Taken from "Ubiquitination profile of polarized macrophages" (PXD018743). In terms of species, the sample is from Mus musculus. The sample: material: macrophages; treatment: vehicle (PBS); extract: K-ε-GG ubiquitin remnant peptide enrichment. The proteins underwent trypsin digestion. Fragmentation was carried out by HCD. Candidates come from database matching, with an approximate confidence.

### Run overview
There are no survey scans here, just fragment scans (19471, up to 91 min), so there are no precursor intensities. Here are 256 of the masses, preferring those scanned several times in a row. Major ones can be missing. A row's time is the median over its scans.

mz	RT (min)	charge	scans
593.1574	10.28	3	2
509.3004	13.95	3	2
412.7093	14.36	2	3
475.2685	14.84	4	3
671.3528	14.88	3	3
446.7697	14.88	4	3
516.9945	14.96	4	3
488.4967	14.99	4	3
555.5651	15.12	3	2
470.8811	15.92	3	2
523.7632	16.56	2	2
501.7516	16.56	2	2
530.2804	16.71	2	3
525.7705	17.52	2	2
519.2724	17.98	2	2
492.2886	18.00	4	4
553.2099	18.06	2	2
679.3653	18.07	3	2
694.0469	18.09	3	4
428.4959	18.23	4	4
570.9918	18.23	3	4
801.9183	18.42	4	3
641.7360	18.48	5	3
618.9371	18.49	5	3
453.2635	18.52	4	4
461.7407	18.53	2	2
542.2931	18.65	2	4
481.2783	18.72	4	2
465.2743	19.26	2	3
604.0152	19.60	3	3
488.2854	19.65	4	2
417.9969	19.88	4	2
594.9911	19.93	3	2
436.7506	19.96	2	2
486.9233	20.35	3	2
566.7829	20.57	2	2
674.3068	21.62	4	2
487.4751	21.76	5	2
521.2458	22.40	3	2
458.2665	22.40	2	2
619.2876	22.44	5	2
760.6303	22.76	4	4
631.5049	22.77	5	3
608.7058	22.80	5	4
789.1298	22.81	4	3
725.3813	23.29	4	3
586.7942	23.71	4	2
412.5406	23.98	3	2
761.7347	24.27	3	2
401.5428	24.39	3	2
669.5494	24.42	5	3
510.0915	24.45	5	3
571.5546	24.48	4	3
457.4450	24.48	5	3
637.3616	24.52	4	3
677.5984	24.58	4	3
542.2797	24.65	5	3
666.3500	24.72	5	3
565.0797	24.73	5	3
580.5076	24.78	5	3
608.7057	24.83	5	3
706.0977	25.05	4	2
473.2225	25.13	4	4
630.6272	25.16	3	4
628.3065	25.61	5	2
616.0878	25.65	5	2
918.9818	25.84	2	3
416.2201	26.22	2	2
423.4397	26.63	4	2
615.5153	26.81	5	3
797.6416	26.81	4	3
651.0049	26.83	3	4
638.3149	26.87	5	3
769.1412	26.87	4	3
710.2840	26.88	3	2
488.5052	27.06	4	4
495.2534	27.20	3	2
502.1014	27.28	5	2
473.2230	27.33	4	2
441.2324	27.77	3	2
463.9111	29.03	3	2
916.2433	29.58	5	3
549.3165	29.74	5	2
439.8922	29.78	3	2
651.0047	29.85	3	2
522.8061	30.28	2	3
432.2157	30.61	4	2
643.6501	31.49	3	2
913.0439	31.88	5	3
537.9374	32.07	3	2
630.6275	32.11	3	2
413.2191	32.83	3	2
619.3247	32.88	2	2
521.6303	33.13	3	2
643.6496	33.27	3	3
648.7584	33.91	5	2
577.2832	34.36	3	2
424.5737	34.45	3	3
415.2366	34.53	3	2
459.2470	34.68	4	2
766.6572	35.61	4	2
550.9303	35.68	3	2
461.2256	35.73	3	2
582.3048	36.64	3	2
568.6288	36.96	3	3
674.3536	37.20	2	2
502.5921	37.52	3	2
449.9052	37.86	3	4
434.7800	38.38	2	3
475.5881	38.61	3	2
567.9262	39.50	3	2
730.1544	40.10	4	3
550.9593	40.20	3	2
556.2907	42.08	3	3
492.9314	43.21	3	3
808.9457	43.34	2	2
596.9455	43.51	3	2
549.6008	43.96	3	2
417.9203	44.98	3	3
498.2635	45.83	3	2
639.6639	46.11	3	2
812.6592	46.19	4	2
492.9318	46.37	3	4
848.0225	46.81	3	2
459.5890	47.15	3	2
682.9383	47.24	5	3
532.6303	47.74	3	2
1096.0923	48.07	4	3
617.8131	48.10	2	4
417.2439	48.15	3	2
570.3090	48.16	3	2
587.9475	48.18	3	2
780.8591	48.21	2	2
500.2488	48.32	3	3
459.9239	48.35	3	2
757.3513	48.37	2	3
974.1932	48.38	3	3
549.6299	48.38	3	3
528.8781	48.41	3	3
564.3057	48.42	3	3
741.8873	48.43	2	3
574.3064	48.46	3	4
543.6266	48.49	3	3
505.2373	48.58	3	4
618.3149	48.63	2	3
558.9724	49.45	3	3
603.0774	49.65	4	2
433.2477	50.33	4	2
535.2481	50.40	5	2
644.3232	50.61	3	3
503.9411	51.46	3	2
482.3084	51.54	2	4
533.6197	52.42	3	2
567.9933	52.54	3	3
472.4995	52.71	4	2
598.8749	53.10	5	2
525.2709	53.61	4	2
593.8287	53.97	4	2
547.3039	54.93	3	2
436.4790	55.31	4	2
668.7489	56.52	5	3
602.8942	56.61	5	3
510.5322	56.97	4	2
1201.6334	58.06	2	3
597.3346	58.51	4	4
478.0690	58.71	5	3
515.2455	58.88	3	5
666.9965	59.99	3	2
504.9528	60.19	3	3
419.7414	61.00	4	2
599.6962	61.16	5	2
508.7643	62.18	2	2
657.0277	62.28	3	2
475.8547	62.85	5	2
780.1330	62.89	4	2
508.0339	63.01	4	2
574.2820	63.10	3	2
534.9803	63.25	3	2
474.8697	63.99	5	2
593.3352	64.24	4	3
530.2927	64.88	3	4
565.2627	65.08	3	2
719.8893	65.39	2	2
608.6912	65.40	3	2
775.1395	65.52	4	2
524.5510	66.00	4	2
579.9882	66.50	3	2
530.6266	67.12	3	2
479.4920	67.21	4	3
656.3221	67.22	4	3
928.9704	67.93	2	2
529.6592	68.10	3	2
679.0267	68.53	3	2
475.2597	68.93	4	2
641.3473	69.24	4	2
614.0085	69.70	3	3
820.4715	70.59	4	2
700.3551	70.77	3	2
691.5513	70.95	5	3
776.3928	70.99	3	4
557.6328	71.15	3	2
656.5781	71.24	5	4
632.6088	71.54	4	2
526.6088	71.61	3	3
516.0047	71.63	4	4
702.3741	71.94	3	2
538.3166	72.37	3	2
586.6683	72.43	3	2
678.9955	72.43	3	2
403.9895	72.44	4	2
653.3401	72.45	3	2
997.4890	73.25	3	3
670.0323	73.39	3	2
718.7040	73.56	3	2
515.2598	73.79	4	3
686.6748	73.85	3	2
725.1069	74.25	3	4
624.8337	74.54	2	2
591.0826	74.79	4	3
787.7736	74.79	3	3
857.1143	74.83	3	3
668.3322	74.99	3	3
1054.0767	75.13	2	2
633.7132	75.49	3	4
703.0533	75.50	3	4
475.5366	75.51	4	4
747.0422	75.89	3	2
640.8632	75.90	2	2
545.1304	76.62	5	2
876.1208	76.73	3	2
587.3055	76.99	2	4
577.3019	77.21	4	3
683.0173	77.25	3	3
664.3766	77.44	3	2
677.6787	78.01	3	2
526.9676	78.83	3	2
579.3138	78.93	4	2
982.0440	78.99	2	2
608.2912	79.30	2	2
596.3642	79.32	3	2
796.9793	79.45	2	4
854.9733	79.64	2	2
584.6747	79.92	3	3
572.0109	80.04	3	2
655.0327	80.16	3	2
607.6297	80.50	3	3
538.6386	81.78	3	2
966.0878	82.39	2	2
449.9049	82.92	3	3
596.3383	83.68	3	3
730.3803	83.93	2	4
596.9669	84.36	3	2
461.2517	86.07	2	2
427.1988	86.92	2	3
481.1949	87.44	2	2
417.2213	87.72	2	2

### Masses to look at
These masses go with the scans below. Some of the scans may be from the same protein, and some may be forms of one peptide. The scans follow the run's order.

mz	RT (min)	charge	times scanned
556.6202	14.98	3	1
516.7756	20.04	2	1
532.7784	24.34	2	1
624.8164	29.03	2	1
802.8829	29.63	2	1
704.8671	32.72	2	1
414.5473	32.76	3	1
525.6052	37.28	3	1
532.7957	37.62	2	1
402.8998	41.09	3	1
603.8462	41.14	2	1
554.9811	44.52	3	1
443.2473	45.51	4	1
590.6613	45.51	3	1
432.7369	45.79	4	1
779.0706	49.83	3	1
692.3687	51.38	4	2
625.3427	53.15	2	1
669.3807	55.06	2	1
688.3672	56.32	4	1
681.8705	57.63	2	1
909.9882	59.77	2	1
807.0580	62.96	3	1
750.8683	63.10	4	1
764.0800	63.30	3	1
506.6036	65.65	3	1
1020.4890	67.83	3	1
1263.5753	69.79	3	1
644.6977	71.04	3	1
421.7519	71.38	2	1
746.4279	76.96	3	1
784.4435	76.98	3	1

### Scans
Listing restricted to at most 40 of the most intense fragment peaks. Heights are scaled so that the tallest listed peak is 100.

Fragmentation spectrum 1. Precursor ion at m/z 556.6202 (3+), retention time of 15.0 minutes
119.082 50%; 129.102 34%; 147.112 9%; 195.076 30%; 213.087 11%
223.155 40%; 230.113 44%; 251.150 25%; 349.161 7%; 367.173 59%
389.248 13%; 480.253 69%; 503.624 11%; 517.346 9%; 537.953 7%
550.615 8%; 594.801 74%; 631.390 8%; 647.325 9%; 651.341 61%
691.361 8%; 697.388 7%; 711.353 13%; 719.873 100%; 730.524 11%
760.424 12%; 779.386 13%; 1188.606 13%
Candidate: TQHIGNQEENKK[GG]K
Reliability: 95%
Other candidates: TQHIGNQEENK[GG]KK (5%)
The fragments leave the site open.
Protein: Receptor-type tyrosine-protein phosphatase C (Ptprc, P06800)
Explained peaks (first sequence): 719.87 -> y11++, 594.80 -> y9++, 480.25 -> b4, 651.34 -> y10++, 367.17 -> b3, 230.11 -> b2, 223.16 -> HI-CO internal, 129.10 -> y1-H2O, 251.15 -> HI internal, 711.35 -> y11-NH3++, 1188.61 -> y9, 779.39 -> b7, 389.25 -> y2, 760.42 -> y5, 213.09 -> b2-NH3, 147.11 -> y1, 517.35 -> y3, 631.39 -> y4, 550.62 -> precursor-H2O+++, 349.16 -> b3-H2O

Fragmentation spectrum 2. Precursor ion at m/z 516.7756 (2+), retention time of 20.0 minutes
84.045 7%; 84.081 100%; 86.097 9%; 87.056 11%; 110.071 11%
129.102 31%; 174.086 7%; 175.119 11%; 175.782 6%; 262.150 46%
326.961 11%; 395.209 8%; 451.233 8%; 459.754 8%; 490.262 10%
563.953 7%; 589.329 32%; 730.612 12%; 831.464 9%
Candidate: NSK[GG]VLDSR
Reliability: 99%
Other candidates: none close
Protein: Flap endonuclease GEN homolog 1 (Gen1, Q8BMI4)
Explained peaks: 262.15 -> y2, 589.33 -> y5, 175.12 -> y1, 87.06 -> a1, 490.26 -> y4, 86.10 -> L/I immonium, 831.46 -> y6, 459.75 -> y7++, 174.09 -> a2

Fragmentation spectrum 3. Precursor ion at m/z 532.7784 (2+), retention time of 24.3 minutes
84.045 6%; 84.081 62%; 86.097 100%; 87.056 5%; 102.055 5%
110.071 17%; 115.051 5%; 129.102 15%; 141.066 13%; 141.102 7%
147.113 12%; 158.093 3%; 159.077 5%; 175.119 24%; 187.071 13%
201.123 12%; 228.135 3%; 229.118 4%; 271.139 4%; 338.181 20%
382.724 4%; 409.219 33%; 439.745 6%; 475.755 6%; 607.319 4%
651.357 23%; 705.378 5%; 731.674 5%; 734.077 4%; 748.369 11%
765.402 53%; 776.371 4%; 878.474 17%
Candidate: ADINK[GG]AYR
Reliability: 99%
Other candidates: none close
Protein: Lysosome-associated membrane glycoprotein 1 (Lamp1, P11438)
Explained peaks: 86.10 -> L/I immonium, 765.40 -> y5, 409.22 -> y3, 175.12 -> y1, 651.36 -> y4, 338.18 -> y2, 187.07 -> b2, 201.12 -> DI-CO internal, 748.37 -> y5-NH3, 439.75 -> y6++, 159.08 -> a2, 87.06 -> N immonium, 229.12 -> DI internal, 228.14 -> IN internal, 158.09 -> y1-NH3

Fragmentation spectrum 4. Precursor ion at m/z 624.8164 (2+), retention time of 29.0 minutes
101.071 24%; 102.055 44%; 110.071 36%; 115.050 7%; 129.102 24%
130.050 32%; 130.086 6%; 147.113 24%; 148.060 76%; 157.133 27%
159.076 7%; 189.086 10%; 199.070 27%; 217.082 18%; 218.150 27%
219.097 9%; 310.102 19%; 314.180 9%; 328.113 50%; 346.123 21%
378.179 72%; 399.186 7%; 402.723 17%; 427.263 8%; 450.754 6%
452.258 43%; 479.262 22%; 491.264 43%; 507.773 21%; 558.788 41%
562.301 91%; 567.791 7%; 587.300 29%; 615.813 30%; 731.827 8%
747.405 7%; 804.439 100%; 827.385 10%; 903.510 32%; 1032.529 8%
Candidate: ESEVK[GG]ALC[Carbamidomethyl]AK
Reliability: 99%
Other candidates: none close
Protein: Serine/threonine-protein phosphatase 4 catalytic subunit (Ppp4c, P97470)
Explained peaks: 804.44 -> y6, 562.30 -> y5, 378.18 -> y3, 328.11 -> b3-H2O, 102.06 -> a1, 491.26 -> y4, 452.26 -> y7++, 903.51 -> y7, 615.81 -> precursor-H2O++, 587.30 -> K[GG]ALC[Carbamidomethyl] internal, 218.15 -> y2, 199.07 -> b2-H2O, 147.11 -> y1, 129.10 -> y1-H2O, 507.77 -> y8-H2O++, 346.12 -> b3, 217.08 -> b2, 402.72 -> y6++, 189.09 -> a2, 314.18 -> K[GG]A internal, 427.26 -> K[GG]AL internal, 130.09 -> y1-NH3

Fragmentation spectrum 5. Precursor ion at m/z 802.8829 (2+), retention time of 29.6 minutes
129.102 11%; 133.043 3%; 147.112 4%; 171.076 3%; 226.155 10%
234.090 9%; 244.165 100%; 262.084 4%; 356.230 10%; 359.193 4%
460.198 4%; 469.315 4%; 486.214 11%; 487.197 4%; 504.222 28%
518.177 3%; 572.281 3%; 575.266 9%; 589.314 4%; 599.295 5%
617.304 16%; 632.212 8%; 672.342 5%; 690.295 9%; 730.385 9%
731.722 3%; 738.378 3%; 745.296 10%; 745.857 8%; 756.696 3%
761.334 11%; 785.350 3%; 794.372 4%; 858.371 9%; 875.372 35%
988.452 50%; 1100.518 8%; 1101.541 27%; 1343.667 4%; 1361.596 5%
Candidate: C[Carbamidomethyl]TK[GG]IINADSEDPK
Reliability: 99%
Other candidates: none close
Protein: 26S proteasome regulatory subunit 7 (Psmc2, P46471)
Explained peaks: 244.17 -> y2, 988.45 -> y9, 875.37 -> y8, 504.22 -> b3, 1101.54 -> y10, 617.30 -> b4, 761.33 -> y7, 129.10 -> y1-H2O, 486.21 -> b3-H2O, 356.23 -> K[GG]I internal, 226.16 -> y2-H2O, 234.09 -> a2, 690.30 -> y6, 730.39 -> b5, 575.27 -> y5, 599.30 -> b4-H2O, 1361.60 -> b11, 672.34 -> y11++, 1343.67 -> y11, 794.37 -> precursor-NH3++, 487.20 -> b3-NH3, 262.08 -> b2, 589.31 -> a4, 147.11 -> y1, 469.32 -> K[GG]II internal, 359.19 -> y3, 133.04 -> a1

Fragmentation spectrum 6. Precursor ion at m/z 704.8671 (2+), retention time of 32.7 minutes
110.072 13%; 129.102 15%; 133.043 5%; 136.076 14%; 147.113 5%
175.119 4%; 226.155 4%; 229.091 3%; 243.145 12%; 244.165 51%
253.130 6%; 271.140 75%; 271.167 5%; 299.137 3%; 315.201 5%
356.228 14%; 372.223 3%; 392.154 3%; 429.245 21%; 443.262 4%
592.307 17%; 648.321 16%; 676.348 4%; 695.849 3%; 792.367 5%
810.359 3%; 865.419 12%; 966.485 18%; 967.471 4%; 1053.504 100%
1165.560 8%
Candidate: LK[GG]STC[Carbamidomethyl]IYGGAPK
Reliability: 99%
Other candidates: none close
Protein: Probable ATP-dependent RNA helicase DDX5 (Ddx5, Q61656) (or a close relative)
Explained peaks: 1053.50 -> y10, 244.17 -> y2, 429.25 -> y5, 966.49 -> y9, 592.31 -> y6, 648.32 -> y11++, 129.10 -> y1-H2O, 356.23 -> b2, 136.08 -> Y immonium, 865.42 -> y8, 1165.56 -> b10, 147.11 -> y1, 315.20 -> y3, 133.04 -> C(cam) immonium, 226.16 -> y2-H2O, 443.26 -> b3, 695.85 -> precursor-H2O++, 372.22 -> y4

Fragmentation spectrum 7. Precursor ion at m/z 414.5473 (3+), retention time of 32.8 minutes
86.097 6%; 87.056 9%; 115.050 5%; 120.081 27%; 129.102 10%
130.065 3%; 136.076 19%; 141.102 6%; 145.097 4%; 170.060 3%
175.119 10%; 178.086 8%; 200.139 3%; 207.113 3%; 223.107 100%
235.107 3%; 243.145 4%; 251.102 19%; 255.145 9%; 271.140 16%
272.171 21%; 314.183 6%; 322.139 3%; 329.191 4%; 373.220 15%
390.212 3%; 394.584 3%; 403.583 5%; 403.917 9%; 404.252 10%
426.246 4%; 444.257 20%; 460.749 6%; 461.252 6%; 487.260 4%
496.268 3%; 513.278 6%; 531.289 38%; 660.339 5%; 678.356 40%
Candidate: SYAK[GG]FSATPR
Reliability: 99%
Other candidates: none close
Protein: 26S proteasome regulatory subunit 7 (Psmc2, P46471)
Explained peaks: 223.11 -> a2, 678.36 -> y6, 531.29 -> y5, 120.08 -> F immonium, 272.17 -> y2, 444.26 -> y4, 251.10 -> b2, 136.08 -> Y immonium, 373.22 -> y3, 175.12 -> y1, 255.15 -> y2-NH3, 461.25 -> AK[GG]F internal, 314.18 -> AK[GG] internal, 460.75 -> y7++, 513.28 -> y5-H2O, 660.34 -> y6-H2O, 426.25 -> y4-H2O, 487.26 -> y8-H2O++, 207.11 -> YA-CO internal, 390.21 -> K[GG]F internal, 235.11 -> YA internal, 322.14 -> b3, 496.27 -> y8++

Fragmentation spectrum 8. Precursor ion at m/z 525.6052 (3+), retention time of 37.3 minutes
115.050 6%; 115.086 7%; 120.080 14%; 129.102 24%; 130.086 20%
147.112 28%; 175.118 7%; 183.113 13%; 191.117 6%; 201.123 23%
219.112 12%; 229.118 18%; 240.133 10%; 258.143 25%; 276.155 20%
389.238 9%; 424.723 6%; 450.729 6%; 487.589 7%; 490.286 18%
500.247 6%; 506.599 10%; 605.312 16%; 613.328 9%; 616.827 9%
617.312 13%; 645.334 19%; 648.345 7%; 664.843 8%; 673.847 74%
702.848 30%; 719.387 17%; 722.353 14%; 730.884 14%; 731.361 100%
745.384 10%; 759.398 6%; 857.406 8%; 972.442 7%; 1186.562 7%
Candidate: LDLRDDK[GG]DTIEK
Reliability: 99%
Other candidates: none close
Protein: Ras-related C3 botulinum toxin substrate 1 (Rac1, P63001) (or a close relative)
Explained peaks: 731.36 -> y11++, 673.85 -> y10++, 147.11 -> y1, 258.14 -> y2-H2O, 129.10 -> y1-H2O, 201.12 -> a2, 276.16 -> y2, 130.09 -> y1-NH3, 490.29 -> y4, 229.12 -> b2, 605.31 -> y5, 722.35 -> y11-H2O++, 617.31 -> y9++, 389.24 -> y3, 613.33 -> b5, 664.84 -> y10-H2O++, 1186.56 -> b9, 500.25 -> DLRD internal

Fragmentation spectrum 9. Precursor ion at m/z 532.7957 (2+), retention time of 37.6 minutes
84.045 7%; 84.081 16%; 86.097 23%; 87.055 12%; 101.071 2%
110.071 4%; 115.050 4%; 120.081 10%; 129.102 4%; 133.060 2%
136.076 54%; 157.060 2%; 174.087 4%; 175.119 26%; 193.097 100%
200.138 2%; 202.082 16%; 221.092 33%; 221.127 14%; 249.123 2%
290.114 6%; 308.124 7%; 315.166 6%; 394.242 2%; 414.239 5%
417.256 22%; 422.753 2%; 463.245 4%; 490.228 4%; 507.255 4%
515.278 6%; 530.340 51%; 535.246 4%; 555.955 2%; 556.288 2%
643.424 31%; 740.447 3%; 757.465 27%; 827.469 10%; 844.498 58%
Candidate: GYSNLLK[GG]R
Reliability: 99%
Other candidates: none close
Protein: Probable ATP-dependent RNA helicase DDX5 (Ddx5, Q61656)
Explained peaks: 193.10 -> a2, 844.50 -> y6, 136.08 -> Y immonium, 530.34 -> y3, 221.09 -> b2, 643.42 -> y4, 757.47 -> y5, 175.12 -> y1, 86.10 -> L/I immonium, 417.26 -> y2, 202.08 -> SN internal, 87.06 -> N immonium, 827.47 -> y6-NH3, 308.12 -> b3, 315.17 -> SNL internal, 290.11 -> b3-H2O, 414.24 -> y6-NH3++, 535.25 -> b5, 507.26 -> a5, 174.09 -> SN-CO internal, 740.45 -> y5-NH3, 422.75 -> y6++

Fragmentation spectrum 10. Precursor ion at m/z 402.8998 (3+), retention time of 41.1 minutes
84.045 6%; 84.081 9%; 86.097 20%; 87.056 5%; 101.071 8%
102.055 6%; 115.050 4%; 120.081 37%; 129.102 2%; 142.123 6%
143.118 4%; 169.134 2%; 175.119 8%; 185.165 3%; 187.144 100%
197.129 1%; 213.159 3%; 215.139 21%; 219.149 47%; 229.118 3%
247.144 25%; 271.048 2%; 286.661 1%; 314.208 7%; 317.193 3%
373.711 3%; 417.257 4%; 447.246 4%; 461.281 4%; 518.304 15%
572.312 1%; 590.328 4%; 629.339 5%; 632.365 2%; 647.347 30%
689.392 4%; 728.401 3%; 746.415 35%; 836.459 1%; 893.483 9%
Candidate: TIVFVETK[GG]R
Reliability: 99%
Other candidates: none close
Protein: Probable ATP-dependent RNA helicase DDX5 (Ddx5, Q61656)
Explained peaks: 187.14 -> a2, 219.15 -> VF-CO internal, 120.08 -> F immonium, 746.42 -> y5, 647.35 -> y4, 247.14 -> VF internal, 215.14 -> b2, 86.10 -> L/I immonium, 518.30 -> y3, 893.48 -> y6, 175.12 -> y1, 314.21 -> b3, 84.05 -> E-H2O immonium, 102.06 -> E immonium, 629.34 -> y4-H2O, 417.26 -> y2, 689.39 -> b6, 447.25 -> y6++, 185.17 -> IV-CO internal, 213.16 -> IV internal, 229.12 -> VE internal, 373.71 -> y5++, 728.40 -> y5-H2O, 197.13 -> b2-H2O

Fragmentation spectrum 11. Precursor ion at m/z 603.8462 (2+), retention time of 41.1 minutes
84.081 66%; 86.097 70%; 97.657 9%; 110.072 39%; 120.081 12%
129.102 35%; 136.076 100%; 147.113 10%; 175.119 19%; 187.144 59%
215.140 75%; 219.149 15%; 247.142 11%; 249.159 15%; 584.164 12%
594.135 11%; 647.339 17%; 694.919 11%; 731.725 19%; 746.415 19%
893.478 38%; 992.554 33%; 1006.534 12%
The same neutral mass as scan 10, in a different charge state and at about the same time. Shared peaks include scan 10's b2, y1, y4, y5 and y6.
Candidate: TIVFVETK[GG]R
Reliability: 99%
Other candidates: none close
Protein: Probable ATP-dependent RNA helicase DDX5 (Ddx5, Q61656)
Explained peaks: 215.14 -> b2, 86.10 -> L/I immonium, 187.14 -> a2, 893.48 -> y6, 992.55 -> y7, 175.12 -> y1, 746.42 -> y5, 647.34 -> y4, 219.15 -> VF-CO internal, 120.08 -> F immonium, 247.14 -> VF internal

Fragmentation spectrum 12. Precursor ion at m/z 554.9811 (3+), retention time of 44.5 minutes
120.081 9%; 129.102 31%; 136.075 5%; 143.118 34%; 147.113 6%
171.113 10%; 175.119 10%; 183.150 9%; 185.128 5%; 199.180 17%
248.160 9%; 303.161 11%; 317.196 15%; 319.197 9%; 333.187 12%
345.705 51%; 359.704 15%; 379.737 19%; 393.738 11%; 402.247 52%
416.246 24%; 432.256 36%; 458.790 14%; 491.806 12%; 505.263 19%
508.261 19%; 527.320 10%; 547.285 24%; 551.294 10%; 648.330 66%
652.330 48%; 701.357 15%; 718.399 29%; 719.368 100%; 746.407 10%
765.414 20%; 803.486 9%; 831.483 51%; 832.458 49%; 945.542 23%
Candidate: HGK[GG]APILIATDVASR
Reliability: 99%
Other candidates: none close
Protein: Probable ATP-dependent RNA helicase DDX5 (Ddx5, Q61656)
Explained peaks: 719.37 -> y7, 648.33 -> y6, 831.48 -> b7, 832.46 -> y8, 432.26 -> y4, 143.12 -> VA-CO internal, 718.40 -> b6, 416.25 -> b7++, 547.29 -> y5, 945.54 -> y9, 508.26 -> b4, 359.70 -> b6++, 701.36 -> y7-H2O, 333.19 -> y3, 303.16 -> b5++, 175.12 -> y1, 171.11 -> VA internal, 803.49 -> a7, 185.13 -> IA internal

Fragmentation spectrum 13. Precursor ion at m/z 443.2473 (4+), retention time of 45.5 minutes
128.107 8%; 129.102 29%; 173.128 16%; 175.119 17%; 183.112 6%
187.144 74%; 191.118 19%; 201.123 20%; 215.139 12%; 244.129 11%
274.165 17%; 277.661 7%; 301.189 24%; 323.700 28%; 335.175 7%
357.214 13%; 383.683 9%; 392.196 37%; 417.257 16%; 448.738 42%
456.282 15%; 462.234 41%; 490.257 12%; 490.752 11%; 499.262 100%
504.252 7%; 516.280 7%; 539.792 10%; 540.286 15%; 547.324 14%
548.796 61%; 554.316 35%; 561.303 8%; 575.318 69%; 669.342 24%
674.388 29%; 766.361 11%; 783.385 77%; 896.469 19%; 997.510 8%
Candidate: AFKDIVVTINDHK[GG]R
Reliability: 99%
Other candidates: none close
Protein: Receptor-type tyrosine-protein phosphatase C (Ptprc, P06800)
Explained peaks: 499.26 -> y7++, 783.39 -> y5, 187.14 -> TI-CO internal, 575.32 -> b5, 548.80 -> y8++, 448.74 -> y6++, 462.23 -> b4, 392.20 -> y5++, 554.32 -> y3, 674.39 -> b6, 669.34 -> y4, 201.12 -> VT internal, 896.47 -> y6, 191.12 -> a2, 175.12 -> y1, 417.26 -> y2, 173.13 -> VT-CO internal, 540.29 -> y8-NH3++, 456.28 -> KDIV internal, 547.32 -> a5, 357.21 -> KDI internal, 490.26 -> y7-H2O++, 215.14 -> TI internal, 766.36 -> y5-NH3, 244.13 -> KD internal, 490.75 -> y7-NH3++, 539.79 -> y8-H2O++, 383.68 -> y5-NH3++, 997.51 -> y7, 277.66 -> y3++, 335.18 -> y4++, 183.11 -> VT-H2O internal

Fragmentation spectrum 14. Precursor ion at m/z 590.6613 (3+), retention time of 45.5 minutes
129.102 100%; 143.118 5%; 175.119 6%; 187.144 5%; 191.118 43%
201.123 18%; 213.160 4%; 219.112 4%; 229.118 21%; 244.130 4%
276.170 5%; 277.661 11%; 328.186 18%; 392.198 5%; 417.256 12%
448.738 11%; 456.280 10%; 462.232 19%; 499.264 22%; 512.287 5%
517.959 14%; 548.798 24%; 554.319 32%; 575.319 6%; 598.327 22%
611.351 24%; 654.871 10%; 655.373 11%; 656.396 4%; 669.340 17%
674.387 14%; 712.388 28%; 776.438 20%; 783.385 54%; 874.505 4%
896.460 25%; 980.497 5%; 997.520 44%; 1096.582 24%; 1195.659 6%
Same neutral mass as scan 13, in a different charge state and at about the same time. Shared peaks include scan 13's y4, y5, y5++, y6, y6++, y7, y7++ and y8++.
Candidate: AFKDIVVTINDHK[GG]R
Reliability: 99%
Other candidates: none close
Protein: Receptor-type tyrosine-protein phosphatase C (Ptprc, P06800)
Explained peaks: 783.39 -> y5, 997.52 -> y7, 191.12 -> a2, 554.32 -> y3, 712.39 -> y11++, 896.46 -> y6, 548.80 -> y8++, 1096.58 -> y8, 598.33 -> y9++, 499.26 -> y7++, 229.12 -> DI internal, 776.44 -> y12++, 462.23 -> b4, 201.12 -> VT internal, 328.19 -> DIV internal, 669.34 -> y4, 674.39 -> b6, 517.96 -> y12+++, 417.26 -> y2, 277.66 -> y3++, 448.74 -> y6++, 655.37 -> y10++ M+1, 456.28 -> KDIV internal, 654.87 -> y10++, 175.12 -> y1, 575.32 -> b5, 1195.66 -> y9, 276.17 -> FK internal, 392.20 -> y5++, 980.50 -> y7-NH3, 213.16 -> IV internal, 219.11 -> b2, 874.51 -> b8, 244.13 -> KD internal

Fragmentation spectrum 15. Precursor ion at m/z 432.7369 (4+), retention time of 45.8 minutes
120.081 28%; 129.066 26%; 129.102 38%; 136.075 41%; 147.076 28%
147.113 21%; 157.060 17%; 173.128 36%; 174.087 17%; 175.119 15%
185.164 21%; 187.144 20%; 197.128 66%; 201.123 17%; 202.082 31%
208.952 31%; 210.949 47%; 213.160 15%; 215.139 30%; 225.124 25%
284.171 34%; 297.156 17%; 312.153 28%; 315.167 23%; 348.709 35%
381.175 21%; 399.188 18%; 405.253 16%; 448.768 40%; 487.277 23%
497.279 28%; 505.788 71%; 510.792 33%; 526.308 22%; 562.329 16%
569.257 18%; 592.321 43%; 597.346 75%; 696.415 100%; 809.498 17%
Candidate: ELSSSTLNSIVAK[GG]HK
Reliability: 99%
Other candidates: none close
Protein: E3 ubiquitin-protein ligase MYLIP (Mylip, Q8BM54)
Explained peaks: 696.42 -> y5, 597.35 -> y4, 505.79 -> y8++, 448.77 -> y7++, 129.10 -> y1-H2O, 173.13 -> LS-CO internal, 348.71 -> y5++, 284.17 -> y2, 202.08 -> NS internal, 215.14 -> a2, 312.15 -> b3-H2O, 497.28 -> y8-NH3++, 225.12 -> b2-H2O, 315.17 -> LNS internal, 526.31 -> y3, 147.11 -> y1, 185.16 -> IV-CO internal, 399.19 -> b4-H2O, 297.16 -> LNS-H2O internal, 809.50 -> y6, 174.09 -> NS-CO internal, 201.12 -> LS internal, 562.33 -> y9++, 405.25 -> y6++, 213.16 -> IV internal

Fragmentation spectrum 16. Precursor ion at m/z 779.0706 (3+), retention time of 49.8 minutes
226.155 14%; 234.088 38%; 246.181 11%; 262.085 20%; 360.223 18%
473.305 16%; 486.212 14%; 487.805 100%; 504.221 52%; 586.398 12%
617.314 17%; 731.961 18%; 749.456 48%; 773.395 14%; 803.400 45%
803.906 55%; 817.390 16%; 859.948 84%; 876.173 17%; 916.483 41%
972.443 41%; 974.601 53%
Compared with scan 5, this peptide measures about 730.44 Da heavier. Shared peaks include that scan's b2, b3 and b4. Moved by the same mass: scan 5's y2 to 974.60 (y8 here).
Candidate: C[Carbamidomethyl]TK[GG]IINADSEDPKYIINVK
Reliability: 99%
Other candidates: none close
Protein: 26S proteasome regulatory subunit 7 (Psmc2, P46471)
Explained peaks: 487.81 -> y8++, 859.95 -> y15++, 803.91 -> y14++ M+1, 974.60 -> y8, 504.22 -> b3, 749.46 -> y6, 803.40 -> y14++, 916.48 -> y16++, 234.09 -> a2, 262.09 -> b2, 360.22 -> y3, 617.31 -> b4, 473.31 -> y4, 226.16 -> PK internal, 773.40 -> precursor-NH3+++, 486.21 -> b3-H2O, 586.40 -> y5, 246.18 -> y2

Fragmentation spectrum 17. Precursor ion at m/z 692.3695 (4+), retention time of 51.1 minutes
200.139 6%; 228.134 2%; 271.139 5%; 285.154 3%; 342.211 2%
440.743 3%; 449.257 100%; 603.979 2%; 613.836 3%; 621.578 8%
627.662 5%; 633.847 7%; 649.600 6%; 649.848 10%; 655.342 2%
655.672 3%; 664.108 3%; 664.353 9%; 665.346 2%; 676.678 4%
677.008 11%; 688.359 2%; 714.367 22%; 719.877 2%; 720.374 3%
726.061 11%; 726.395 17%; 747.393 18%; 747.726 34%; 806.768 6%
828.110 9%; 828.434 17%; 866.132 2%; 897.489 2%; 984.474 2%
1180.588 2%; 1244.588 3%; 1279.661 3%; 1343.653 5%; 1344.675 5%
Candidate: GNIK[GG]VLM[Oxidation]ATNRPDTLDPALMRPGR
Reliability: 90%
Other candidates: none close
Protein: 26S proteasome regulatory subunit 7 (Psmc2, P46471)
Explained peaks: 449.26 -> y8++, 747.73 -> y20+++ M+1, 714.37 -> y19+++, 747.39 -> y20+++, 649.85 -> y22++++ M+1, 828.11 -> y21+++, 200.14 -> NI-CO internal, 649.60 -> y22++++, 627.66 -> y17+++, 676.68 -> y18+++, 613.84 -> y11++, 440.74 -> y8-NH3++, 720.37 -> y13++ M+1, 285.15 -> b3, 719.88 -> y13++, 603.98 -> y16+++, 228.13 -> NI internal, 342.21 -> K[GG]V internal

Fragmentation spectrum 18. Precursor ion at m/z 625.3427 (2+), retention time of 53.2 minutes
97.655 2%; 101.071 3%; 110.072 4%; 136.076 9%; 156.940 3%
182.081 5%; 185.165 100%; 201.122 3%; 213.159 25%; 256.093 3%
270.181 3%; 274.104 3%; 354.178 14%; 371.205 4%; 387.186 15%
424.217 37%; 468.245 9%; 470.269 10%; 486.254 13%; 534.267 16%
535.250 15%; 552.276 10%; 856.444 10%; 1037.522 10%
Candidate: VIGSELVQK[GG]Y
Reliability: 99%
Other candidates: none close
Protein: 26S proteasome regulatory subunit 7 (Psmc2, P46471)
Explained peaks: 185.17 -> a2, 424.22 -> y2, 213.16 -> b2, 534.27 -> y3-H2O, 535.25 -> y3-NH3, 387.19 -> IGSE internal, 486.25 -> b5, 1037.52 -> y8, 470.27 -> VQK[GG] internal, 552.28 -> y3, 136.08 -> Y immonium, 468.25 -> b5-H2O, 182.08 -> y1, 371.21 -> QK[GG] internal, 270.18 -> b3, 256.09 -> GSE-H2O internal, 101.07 -> Q immonium, 274.10 -> GSE internal

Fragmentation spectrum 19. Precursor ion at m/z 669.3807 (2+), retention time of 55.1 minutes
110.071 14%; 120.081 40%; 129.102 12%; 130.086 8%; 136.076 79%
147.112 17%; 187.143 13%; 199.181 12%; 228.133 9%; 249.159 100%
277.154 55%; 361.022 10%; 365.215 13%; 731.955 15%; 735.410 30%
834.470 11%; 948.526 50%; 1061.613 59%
Candidate: YIINVK[GG]QFAK
Reliability: 99%
Other candidates: none close
Protein: 26S proteasome regulatory subunit 7 (Psmc2, P46471)
Explained peaks: 249.16 -> a2, 136.08 -> Y immonium, 1061.61 -> y8, 277.15 -> b2, 948.53 -> y7, 120.08 -> F immonium, 735.41 -> y5, 147.11 -> y1, 365.22 -> y3, 129.10 -> y1-H2O, 834.47 -> y6, 228.13 -> IN internal, 130.09 -> y1-NH3

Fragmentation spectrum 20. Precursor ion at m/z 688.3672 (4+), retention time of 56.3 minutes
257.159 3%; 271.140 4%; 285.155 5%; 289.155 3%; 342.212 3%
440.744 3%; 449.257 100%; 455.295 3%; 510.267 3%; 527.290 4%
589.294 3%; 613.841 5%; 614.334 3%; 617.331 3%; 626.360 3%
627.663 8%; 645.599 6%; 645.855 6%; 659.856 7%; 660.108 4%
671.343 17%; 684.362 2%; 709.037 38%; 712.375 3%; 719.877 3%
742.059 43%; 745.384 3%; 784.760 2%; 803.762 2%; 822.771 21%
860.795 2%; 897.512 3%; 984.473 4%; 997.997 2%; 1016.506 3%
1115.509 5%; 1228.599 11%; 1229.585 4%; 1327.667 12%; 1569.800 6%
Against scan 17, the neutral mass is about 16.01 Da lighter. The peaks in common include that scan's b3, y8++, y11++, y13++ and y17+++. Moved by the same mass, divided by the ion's charge: scan 17's y19+++ to 709.04, y20+++ to 742.06, y21+++ to 822.77, y22++++ to 645.60.
Candidate: GNIK[GG]VLMATNRPDTLDPALMRPGR
Reliability: 90%
Other candidates: none close
Protein: 26S proteasome regulatory subunit 7 (Psmc2, P46471)
Explained peaks: 449.26 -> y8++, 742.06 -> y20+++, 709.04 -> y19+++, 822.77 -> y21+++, 671.34 -> y12++, 627.66 -> y17+++, 645.86 -> y22++++ M+1, 645.60 -> y22++++, 613.84 -> y11++, 285.16 -> b3, 527.29 -> b4, 440.74 -> y8-NH3++, 342.21 -> K[GG]V internal, 719.88 -> y13++, 455.30 -> IK[GG]V internal, 617.33 -> y21++++, 510.27 -> b4-NH3, 257.16 -> a3, 897.51 -> y8, 712.38 -> b19+++, 626.36 -> b5, 998.00 -> y18-NH3++

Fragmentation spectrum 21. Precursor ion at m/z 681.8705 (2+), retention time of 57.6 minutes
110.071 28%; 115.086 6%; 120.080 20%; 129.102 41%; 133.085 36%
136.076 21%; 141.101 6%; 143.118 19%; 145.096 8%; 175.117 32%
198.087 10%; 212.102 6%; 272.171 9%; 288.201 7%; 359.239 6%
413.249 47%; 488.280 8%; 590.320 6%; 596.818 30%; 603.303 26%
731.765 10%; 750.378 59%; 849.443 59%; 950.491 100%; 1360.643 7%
Candidate: GLK[GG]TVFDEAIR
Reliability: 99%
Other candidates: none close
Protein: Ras-related C3 botulinum toxin substrate 1 (Rac1, P63001) (or a close relative)
Explained peaks: 950.49 -> y8, 849.44 -> y7, 750.38 -> y6, 413.25 -> b3, 175.12 -> y1, 596.82 -> y9++, 603.30 -> y5, 120.08 -> F immonium, 143.12 -> a2, 488.28 -> y4, 288.20 -> y2, 359.24 -> y3

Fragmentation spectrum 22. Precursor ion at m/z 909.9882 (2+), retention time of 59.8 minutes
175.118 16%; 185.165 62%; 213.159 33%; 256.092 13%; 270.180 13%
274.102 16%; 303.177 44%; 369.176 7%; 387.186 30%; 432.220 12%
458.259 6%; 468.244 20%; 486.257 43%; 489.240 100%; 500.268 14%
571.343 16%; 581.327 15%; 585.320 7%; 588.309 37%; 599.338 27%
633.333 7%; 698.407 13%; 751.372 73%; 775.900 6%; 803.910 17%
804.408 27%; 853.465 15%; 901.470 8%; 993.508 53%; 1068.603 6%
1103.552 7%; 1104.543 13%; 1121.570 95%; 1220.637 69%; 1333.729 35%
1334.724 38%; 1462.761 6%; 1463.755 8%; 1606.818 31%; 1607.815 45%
Compared with scan 18, the neutral mass is about 569.29 Da heavier. Recurring here: scan 18's b2, b3 and b5. Moved by the same mass: that scan's y1 to 751.37 (y7 here), y2 to 993.51 (y8 here), y3 to 1121.57 (y9 here), y8 to 1606.82 (y14 here).
Candidate: VIGSELVQK[GG]YVGEGAR
Reliability: 99%
Other candidates: none close
Protein: 26S proteasome regulatory subunit 7 (Psmc2, P46471)
Explained peaks: 489.24 -> y5, 1121.57 -> y9, 751.37 -> y7, 1220.64 -> y10, 185.17 -> a2, 993.51 -> y8, 1607.82 -> y14 M+1, 303.18 -> y3, 486.26 -> b5, 1334.72 -> y11 M+1, 588.31 -> y6, 1333.73 -> y11, 213.16 -> b2, 1606.82 -> y14, 387.19 -> IGSE internal, 599.34 -> b6, 804.41 -> y14++ M+1, 468.24 -> b5-H2O, 803.91 -> y14++, 571.34 -> a6, 274.10 -> GSE internal, 175.12 -> y1, 581.33 -> b6-H2O, 270.18 -> b3, 1104.54 -> y9-NH3, 698.41 -> b7, 256.09 -> GSE-H2O internal, 432.22 -> y4, 1463.76 -> y12 M+1, 901.47 -> precursor-NH3++, 633.33 -> VQK[GG]Y internal, 1103.55 -> y9-H2O, 1462.76 -> y12, 1068.60 -> b9, 458.26 -> a5

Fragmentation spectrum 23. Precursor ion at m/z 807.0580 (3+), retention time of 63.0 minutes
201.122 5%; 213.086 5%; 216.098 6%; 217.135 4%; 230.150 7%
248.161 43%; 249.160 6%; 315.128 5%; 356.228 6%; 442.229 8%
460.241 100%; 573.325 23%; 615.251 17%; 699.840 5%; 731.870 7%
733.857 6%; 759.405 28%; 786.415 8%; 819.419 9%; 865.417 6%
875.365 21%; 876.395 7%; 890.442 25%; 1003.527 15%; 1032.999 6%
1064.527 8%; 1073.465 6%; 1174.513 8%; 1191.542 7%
Candidate: NTFDHPYPTTK[GG]LMWIPDTK
Reliability: 90%
Other candidates: none close
Protein: DDB1- and CUL4-associated factor 7 (Dcaf7, P61963)
Explained peaks: 460.24 -> y4, 248.16 -> y2, 759.41 -> y6, 890.44 -> y7, 573.33 -> y5, 875.37 -> b7, 615.25 -> b5, 1003.53 -> y8, 1174.51 -> b10, 442.23 -> y4-H2O, 786.42 -> PTTK[GG]LM internal, 230.15 -> y2-H2O, 216.10 -> b2, 356.23 -> K[GG]L internal, 1073.47 -> b9, 213.09 -> PD internal

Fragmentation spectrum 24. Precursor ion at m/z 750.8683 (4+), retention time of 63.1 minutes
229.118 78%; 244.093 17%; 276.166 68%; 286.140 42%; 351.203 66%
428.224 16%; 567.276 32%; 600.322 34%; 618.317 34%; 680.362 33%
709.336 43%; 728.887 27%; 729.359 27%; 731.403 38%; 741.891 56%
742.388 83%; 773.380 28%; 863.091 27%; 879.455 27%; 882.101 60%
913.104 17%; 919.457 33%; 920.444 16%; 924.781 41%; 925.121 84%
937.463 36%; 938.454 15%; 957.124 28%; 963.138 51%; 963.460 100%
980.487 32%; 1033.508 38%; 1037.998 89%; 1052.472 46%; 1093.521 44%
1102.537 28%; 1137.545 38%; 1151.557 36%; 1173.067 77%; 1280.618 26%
Candidate: IDGAGK[GG]AAQDSDLVKHEVDQELTDGFK
Reliability: 99%
Other candidates: none close
Protein: Torsin-1A-interacting protein 1 (Tor1aip1, Q921T2)
Explained peaks: 1038.00 -> y18++, 925.12 -> y25+++ M+1, 229.12 -> b2, 1173.07 -> y21++, 351.20 -> y3, 882.10 -> y23+++, 963.14 -> y26+++, 1093.52 -> y19-NH3++, 709.34 -> y12++, 286.14 -> b3, 924.78 -> y25+++, 1137.55 -> y20++, 1151.56 -> y10, 937.46 -> y8, 680.36 -> y6, 919.46 -> y8-H2O, 980.49 -> y17++, 567.28 -> y5, 773.38 -> y13++, 879.46 -> y15++, 863.09 -> y22+++, 244.09 -> QD internal, 920.44 -> y8-NH3, 428.22 -> GAGK[GG] internal

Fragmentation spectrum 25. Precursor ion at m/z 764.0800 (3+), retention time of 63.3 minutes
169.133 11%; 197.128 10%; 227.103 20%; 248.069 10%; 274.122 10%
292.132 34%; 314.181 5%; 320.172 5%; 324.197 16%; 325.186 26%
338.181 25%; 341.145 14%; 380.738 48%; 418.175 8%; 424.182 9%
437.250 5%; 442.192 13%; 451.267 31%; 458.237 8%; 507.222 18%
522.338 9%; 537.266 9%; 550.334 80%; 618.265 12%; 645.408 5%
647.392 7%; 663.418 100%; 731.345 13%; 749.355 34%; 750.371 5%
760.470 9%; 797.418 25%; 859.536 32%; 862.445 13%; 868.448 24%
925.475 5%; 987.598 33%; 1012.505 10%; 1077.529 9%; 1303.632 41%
Candidate: ISHLVLPVQPENTLK[GG]AGSC[Carbamidomethyl]L
Reliability: 99%
Other candidates: none close
Protein: Torsin-1A-interacting protein 1 (Tor1aip1, Q921T2)
Explained peaks: 663.42 -> b6, 550.33 -> b5, 380.74 -> b7++, 1303.63 -> y11, 749.36 -> y6, 292.13 -> y2, 987.60 -> b9, 859.54 -> b8, 451.27 -> b4, 325.19 -> PVQ internal, 338.18 -> b3, 797.42 -> PENTLK[GG] internal, 227.10 -> PE internal, 507.22 -> y5, 341.15 -> PEN internal, 731.35 -> y6-H2O, 862.45 -> y7, 442.19 -> PENT internal, 169.13 -> PV-CO internal, 197.13 -> PV internal, 274.12 -> y2-H2O, 248.07 -> SC[Carbamidomethyl] internal, 522.34 -> a5, 760.47 -> b7, 1077.53 -> y9, 458.24 -> K[GG]AGS internal, 418.18 -> y4-H2O, 645.41 -> b6-H2O, 320.17 -> b3-H2O, 437.25 -> SHLV internal, 314.18 -> K[GG]A internal

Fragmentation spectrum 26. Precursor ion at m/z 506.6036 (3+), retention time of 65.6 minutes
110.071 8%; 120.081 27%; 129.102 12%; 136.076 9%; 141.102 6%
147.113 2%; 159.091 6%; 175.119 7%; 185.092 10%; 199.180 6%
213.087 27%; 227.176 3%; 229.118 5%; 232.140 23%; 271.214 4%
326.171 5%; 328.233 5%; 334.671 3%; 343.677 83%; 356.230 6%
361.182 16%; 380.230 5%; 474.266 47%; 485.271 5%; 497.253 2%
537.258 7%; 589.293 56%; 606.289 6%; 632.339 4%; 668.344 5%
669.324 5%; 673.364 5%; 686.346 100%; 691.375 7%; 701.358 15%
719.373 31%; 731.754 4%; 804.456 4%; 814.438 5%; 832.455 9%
Candidate: K[GG]IEFSLPDLEGR
Reliability: 99%
Other candidates: none close
Protein: 26S proteasome regulatory subunit 7 (Psmc2, P46471)
Explained peaks: 686.35 -> y6, 343.68 -> y6++, 589.29 -> y5, 474.27 -> y4, 719.37 -> b5, 120.08 -> F immonium, 213.09 -> PD internal, 232.14 -> y2, 361.18 -> y3, 701.36 -> b5-H2O, 185.09 -> PD-CO internal, 832.46 -> b6, 175.12 -> y1, 691.38 -> a5, 356.23 -> b2, 485.27 -> b3, 669.32 -> y6-NH3, 328.23 -> a2, 814.44 -> b6-H2O, 326.17 -> LPD internal, 229.12 -> DL internal, 632.34 -> b4, 804.46 -> a6, 334.67 -> y6-H2O++

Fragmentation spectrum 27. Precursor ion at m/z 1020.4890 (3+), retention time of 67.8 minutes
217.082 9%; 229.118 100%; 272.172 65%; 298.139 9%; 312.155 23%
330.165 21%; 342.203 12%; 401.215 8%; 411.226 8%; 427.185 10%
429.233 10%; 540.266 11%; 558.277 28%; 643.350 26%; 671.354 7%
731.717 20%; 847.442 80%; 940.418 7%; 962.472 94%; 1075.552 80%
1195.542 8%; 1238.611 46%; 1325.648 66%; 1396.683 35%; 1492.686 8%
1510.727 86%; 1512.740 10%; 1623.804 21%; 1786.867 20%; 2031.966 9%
Candidate: VELSEINGDAGSTYINASYIDGFK[GG]EPR
Reliability: 99%
Other candidates: none close
Protein: Receptor-type tyrosine-protein phosphatase C (Ptprc, P06800)
Explained peaks: 229.12 -> b2, 962.47 -> y7, 1510.73 -> y12, 1075.55 -> y8, 847.44 -> y6, 1325.65 -> y10, 272.17 -> y2, 1238.61 -> y9, 1396.68 -> y11, 558.28 -> b5, 643.35 -> y4, 312.16 -> ELS-H2O internal, 330.17 -> ELS internal, 1623.80 -> y13, 1786.87 -> y14, 342.20 -> b3, 540.27 -> b5-H2O, 429.23 -> b4, 2031.97 -> y17, 217.08 -> SE internal, 411.23 -> b4-H2O, 401.22 -> y3, 940.42 -> b9-NH3, 671.35 -> b6

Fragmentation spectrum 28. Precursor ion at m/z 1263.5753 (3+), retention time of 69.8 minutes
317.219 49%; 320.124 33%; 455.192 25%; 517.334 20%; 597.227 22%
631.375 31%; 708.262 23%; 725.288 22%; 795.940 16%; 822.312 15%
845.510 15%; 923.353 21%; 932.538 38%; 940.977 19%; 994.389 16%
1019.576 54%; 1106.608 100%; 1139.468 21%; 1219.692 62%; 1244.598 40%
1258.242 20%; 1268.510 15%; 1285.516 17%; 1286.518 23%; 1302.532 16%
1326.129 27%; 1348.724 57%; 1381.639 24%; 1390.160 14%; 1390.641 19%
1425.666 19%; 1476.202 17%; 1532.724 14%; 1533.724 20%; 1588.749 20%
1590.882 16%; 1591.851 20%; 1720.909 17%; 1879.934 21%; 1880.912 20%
Candidate: FGDYNQNTAQYSYEDLC[Carbamidomethyl]EK[GG]ELSSSTLNSIVAK
Reliability: 99%
Other candidates: none close
Protein: E3 ubiquitin-protein ligase MYLIP (Mylip, Q8BM54)
Explained peaks: 1106.61 -> y11, 1219.69 -> y12, 1348.72 -> y13, 1019.58 -> y10, 317.22 -> y3, 932.54 -> y9, 320.12 -> b3, 631.38 -> y6, 708.26 -> b6-NH3, 725.29 -> b6, 597.23 -> b5, 923.35 -> b8-NH3, 1139.47 -> b10, 1879.93 -> y16, 517.33 -> y5, 1285.52 -> b20++, 994.39 -> b9-NH3, 795.94 -> y14++, 1302.53 -> b11, 1590.88 -> y14, 822.31 -> b7-NH3, 845.51 -> y8, 1532.72 -> y26++

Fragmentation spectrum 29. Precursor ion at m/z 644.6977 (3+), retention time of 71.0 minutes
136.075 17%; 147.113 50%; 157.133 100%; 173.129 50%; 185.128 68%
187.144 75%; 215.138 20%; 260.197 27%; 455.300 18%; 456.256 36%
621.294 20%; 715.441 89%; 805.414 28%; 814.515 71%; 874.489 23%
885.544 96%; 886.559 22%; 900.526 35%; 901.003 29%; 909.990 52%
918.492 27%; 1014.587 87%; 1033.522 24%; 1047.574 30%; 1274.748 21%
Candidate: IATEKDFLEAVNK[GG]VIK
Reliability: 99%
Other candidates: none close
Protein: 26S proteasome regulatory subunit 7 (Psmc2, P46471)
Explained peaks: 157.13 -> a2, 885.54 -> y7, 715.44 -> y5, 1014.59 -> y8, 814.52 -> y6, 185.13 -> b2, 909.99 -> y15++, 147.11 -> y1, 456.26 -> VNK[GG] internal, 901.00 -> y15-H2O++, 805.41 -> b7, 260.20 -> y2, 918.49 -> b8, 874.49 -> y14++, 1274.75 -> y10, 455.30 -> K[GG]VI internal

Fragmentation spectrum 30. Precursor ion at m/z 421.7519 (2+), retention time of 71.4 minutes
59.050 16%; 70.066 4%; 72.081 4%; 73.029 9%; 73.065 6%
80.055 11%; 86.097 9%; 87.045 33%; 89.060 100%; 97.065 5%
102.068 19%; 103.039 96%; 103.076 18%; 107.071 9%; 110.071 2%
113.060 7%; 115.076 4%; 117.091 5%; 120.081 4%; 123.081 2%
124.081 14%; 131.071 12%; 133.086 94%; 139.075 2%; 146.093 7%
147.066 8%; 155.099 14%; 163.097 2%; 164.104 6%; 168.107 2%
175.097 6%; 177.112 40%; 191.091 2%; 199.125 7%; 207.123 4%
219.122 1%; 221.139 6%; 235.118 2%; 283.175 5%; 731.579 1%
Candidate: no reliable match

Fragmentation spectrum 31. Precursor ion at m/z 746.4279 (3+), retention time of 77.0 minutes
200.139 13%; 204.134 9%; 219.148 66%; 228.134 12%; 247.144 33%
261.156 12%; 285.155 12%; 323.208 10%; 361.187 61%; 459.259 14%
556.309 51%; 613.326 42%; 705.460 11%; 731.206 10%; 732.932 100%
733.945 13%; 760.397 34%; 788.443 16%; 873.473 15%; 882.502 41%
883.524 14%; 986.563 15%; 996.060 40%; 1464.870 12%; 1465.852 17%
Candidate: FVNLGIEPPKGVLLFGPPGTGK
Reliability: 99%
Other candidates: none close
Protein: 26S proteasome regulatory subunit 7 (Psmc2, P46471)
Explained peaks: 732.93 -> y15++, 219.15 -> a2, 361.19 -> b3, 556.31 -> y6, 613.33 -> y7, 882.50 -> y18++, 996.06 -> y20++, 760.40 -> y8, 247.14 -> b2, 788.44 -> y16-H2O++, 873.47 -> y9, 986.56 -> y10, 459.26 -> y5, 200.14 -> NL-CO internal, 285.16 -> NLG internal, 1464.87 -> y15, 228.13 -> NL internal, 323.21 -> PPK internal, 204.13 -> y2

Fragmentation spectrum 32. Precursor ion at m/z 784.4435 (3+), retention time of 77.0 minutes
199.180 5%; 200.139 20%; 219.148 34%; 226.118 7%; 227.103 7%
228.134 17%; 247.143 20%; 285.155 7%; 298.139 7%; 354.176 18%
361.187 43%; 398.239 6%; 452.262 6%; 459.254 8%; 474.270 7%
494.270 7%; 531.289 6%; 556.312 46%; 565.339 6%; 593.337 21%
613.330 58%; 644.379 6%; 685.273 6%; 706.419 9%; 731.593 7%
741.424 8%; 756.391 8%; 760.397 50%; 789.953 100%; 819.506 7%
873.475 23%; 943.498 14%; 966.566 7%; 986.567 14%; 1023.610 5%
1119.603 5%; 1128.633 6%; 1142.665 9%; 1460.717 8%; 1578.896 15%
Relative to scan 31, this peptide measures about 114.05 Da heavier. Recurring here: that scan's b2, b3, y5, y6, y7, y8, y9 and y10. Shifted by that mass, divided by the ion's charge: scan 31's y15 to 1578.90, y15++ to 789.95.
Candidate: FVNLGIEPPK[GG]GVLLFGPPGTGK
Reliability: 99%
Other candidates: none close
Protein: 26S proteasome regulatory subunit 7 (Psmc2, P46471)
Explained peaks: 789.95 -> y15++, 613.33 -> y7, 760.40 -> y8, 556.31 -> y6, 361.19 -> b3, 219.15 -> a2, 873.48 -> y9, 593.34 -> PPK[GG]GV internal, 200.14 -> NL-CO internal, 247.14 -> b2, 228.13 -> NL internal, 1578.90 -> y15, 986.57 -> y10, 706.42 -> PPK[GG]GVL internal, 1142.67 -> y12, 756.39 -> b7-NH3, 459.25 -> y5, 741.42 -> y14++, 494.27 -> PPK[GG]G internal, 474.27 -> b4, 285.16 -> NLG internal, 227.10 -> EP internal, 398.24 -> NLGI internal, 644.38 -> b6, 531.29 -> b5

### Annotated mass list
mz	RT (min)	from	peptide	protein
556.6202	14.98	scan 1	TQHIGNQEENKK[GG]K (site uncertain)	Ptprc
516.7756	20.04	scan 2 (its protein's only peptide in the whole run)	NSK[GG]VLDSR	Gen1 (rests on one peptide)
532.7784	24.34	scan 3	ADINK[GG]AYR	Lamp1
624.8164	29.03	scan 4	ESEVK[GG]ALC[Carbamidomethyl]AK	Ppp4c
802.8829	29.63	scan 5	C[Carbamidomethyl]TK[GG]IINADSEDPK	Psmc2
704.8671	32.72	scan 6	LK[GG]STC[Carbamidomethyl]IYGGAPK	Ddx5 (or a close relative)
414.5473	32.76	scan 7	SYAK[GG]FSATPR	Psmc2
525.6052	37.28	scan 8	LDLRDDK[GG]DTIEK	Rac1 (or a close relative)
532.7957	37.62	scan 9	GYSNLLK[GG]R	Ddx5
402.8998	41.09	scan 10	TIVFVETK[GG]R	Ddx5
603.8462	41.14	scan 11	TIVFVETK[GG]R	Ddx5
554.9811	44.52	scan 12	HGK[GG]APILIATDVASR	Ddx5
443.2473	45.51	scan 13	AFKDIVVTINDHK[GG]R	Ptprc
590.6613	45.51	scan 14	AFKDIVVTINDHK[GG]R	Ptprc
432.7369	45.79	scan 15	ELSSSTLNSIVAK[GG]HK	Mylip
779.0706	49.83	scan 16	C[Carbamidomethyl]TK[GG]IINADSEDPKYIINVK	Psmc2
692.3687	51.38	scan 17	GNIK[GG]VLM[Oxidation]ATNRPDTLDPALMRPGR	Psmc2
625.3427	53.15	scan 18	VIGSELVQK[GG]Y	Psmc2
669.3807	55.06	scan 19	YIINVK[GG]QFAK	Psmc2
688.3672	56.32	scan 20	GNIK[GG]VLMATNRPDTLDPALMRPGR	Psmc2
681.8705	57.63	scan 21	GLK[GG]TVFDEAIR	Rac1 (or a close relative)
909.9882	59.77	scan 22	VIGSELVQK[GG]YVGEGAR	Psmc2
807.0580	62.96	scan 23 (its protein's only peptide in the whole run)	NTFDHPYPTTK[GG]LMWIPDTK	Dcaf7 (rests on one peptide)
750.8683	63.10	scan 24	IDGAGK[GG]AAQDSDLVKHEVDQELTDGFK	Tor1aip1
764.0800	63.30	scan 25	ISHLVLPVQPENTLK[GG]AGSC[Carbamidomethyl]L	Tor1aip1
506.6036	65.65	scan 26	K[GG]IEFSLPDLEGR	Psmc2
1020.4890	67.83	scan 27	VELSEINGDAGSTYINASYIDGFK[GG]EPR	Ptprc
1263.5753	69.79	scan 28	FGDYNQNTAQYSYEDLC[Carbamidomethyl]EK[GG]ELSSSTLNSIVAK	Mylip
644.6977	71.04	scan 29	IATEKDFLEAVNK[GG]VIK	Psmc2
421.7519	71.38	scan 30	unlabelled	-
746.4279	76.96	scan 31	FVNLGIEPPKGVLLFGPPGTGK	Psmc2
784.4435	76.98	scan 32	FVNLGIEPPK[GG]GVLLFGPPGTGK	Psmc2

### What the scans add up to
- Scans 1, 13, 14 and 27: 3 peptides of Receptor-type tyrosine-protein phosphatase C (Ptprc, P06800). These scans cover residues 683-709, 764-777 and 948-960 of its 1293 residues.
- Scans 5, 7, 16, 17, 18, 19, 20, 22, 26, 29, 31 and 32: 10 peptides of 26S proteasome regulatory subunit 7 (Psmc2, P46471). These scans cover residues 98-120, 201-222, 240-255, 313-336, 340-351 and 403-428 of its 433 residues.
- Scans 6, 9, 10, 11 and 12: 4 peptides of Probable ATP-dependent RNA helicase DDX5 (Ddx5, Q61656). These scans cover residues 196-207, 344-352, 389-403 and 517-524 of its 614 residues. 1 of the peptides could also come from a close relative.
- Scans 8 and 21: 2 peptides of Ras-related C3 botulinum toxin substrate 1 (Rac1, P63001). These scans cover residues 117-128 and 164-174 of its 192 residues. Each could also come from a close relative.
- Scans 15 and 28: 2 peptides of E3 ubiquitin-protein ligase MYLIP (Mylip, Q8BM54). These scans cover residues 128-161 of its 445 residues.
- Scans 24 and 25: 2 peptides of Torsin-1A-interacting protein 1 (Tor1aip1, Q921T2). These scans cover residues 456-482 and 576-595 of its 595 residues.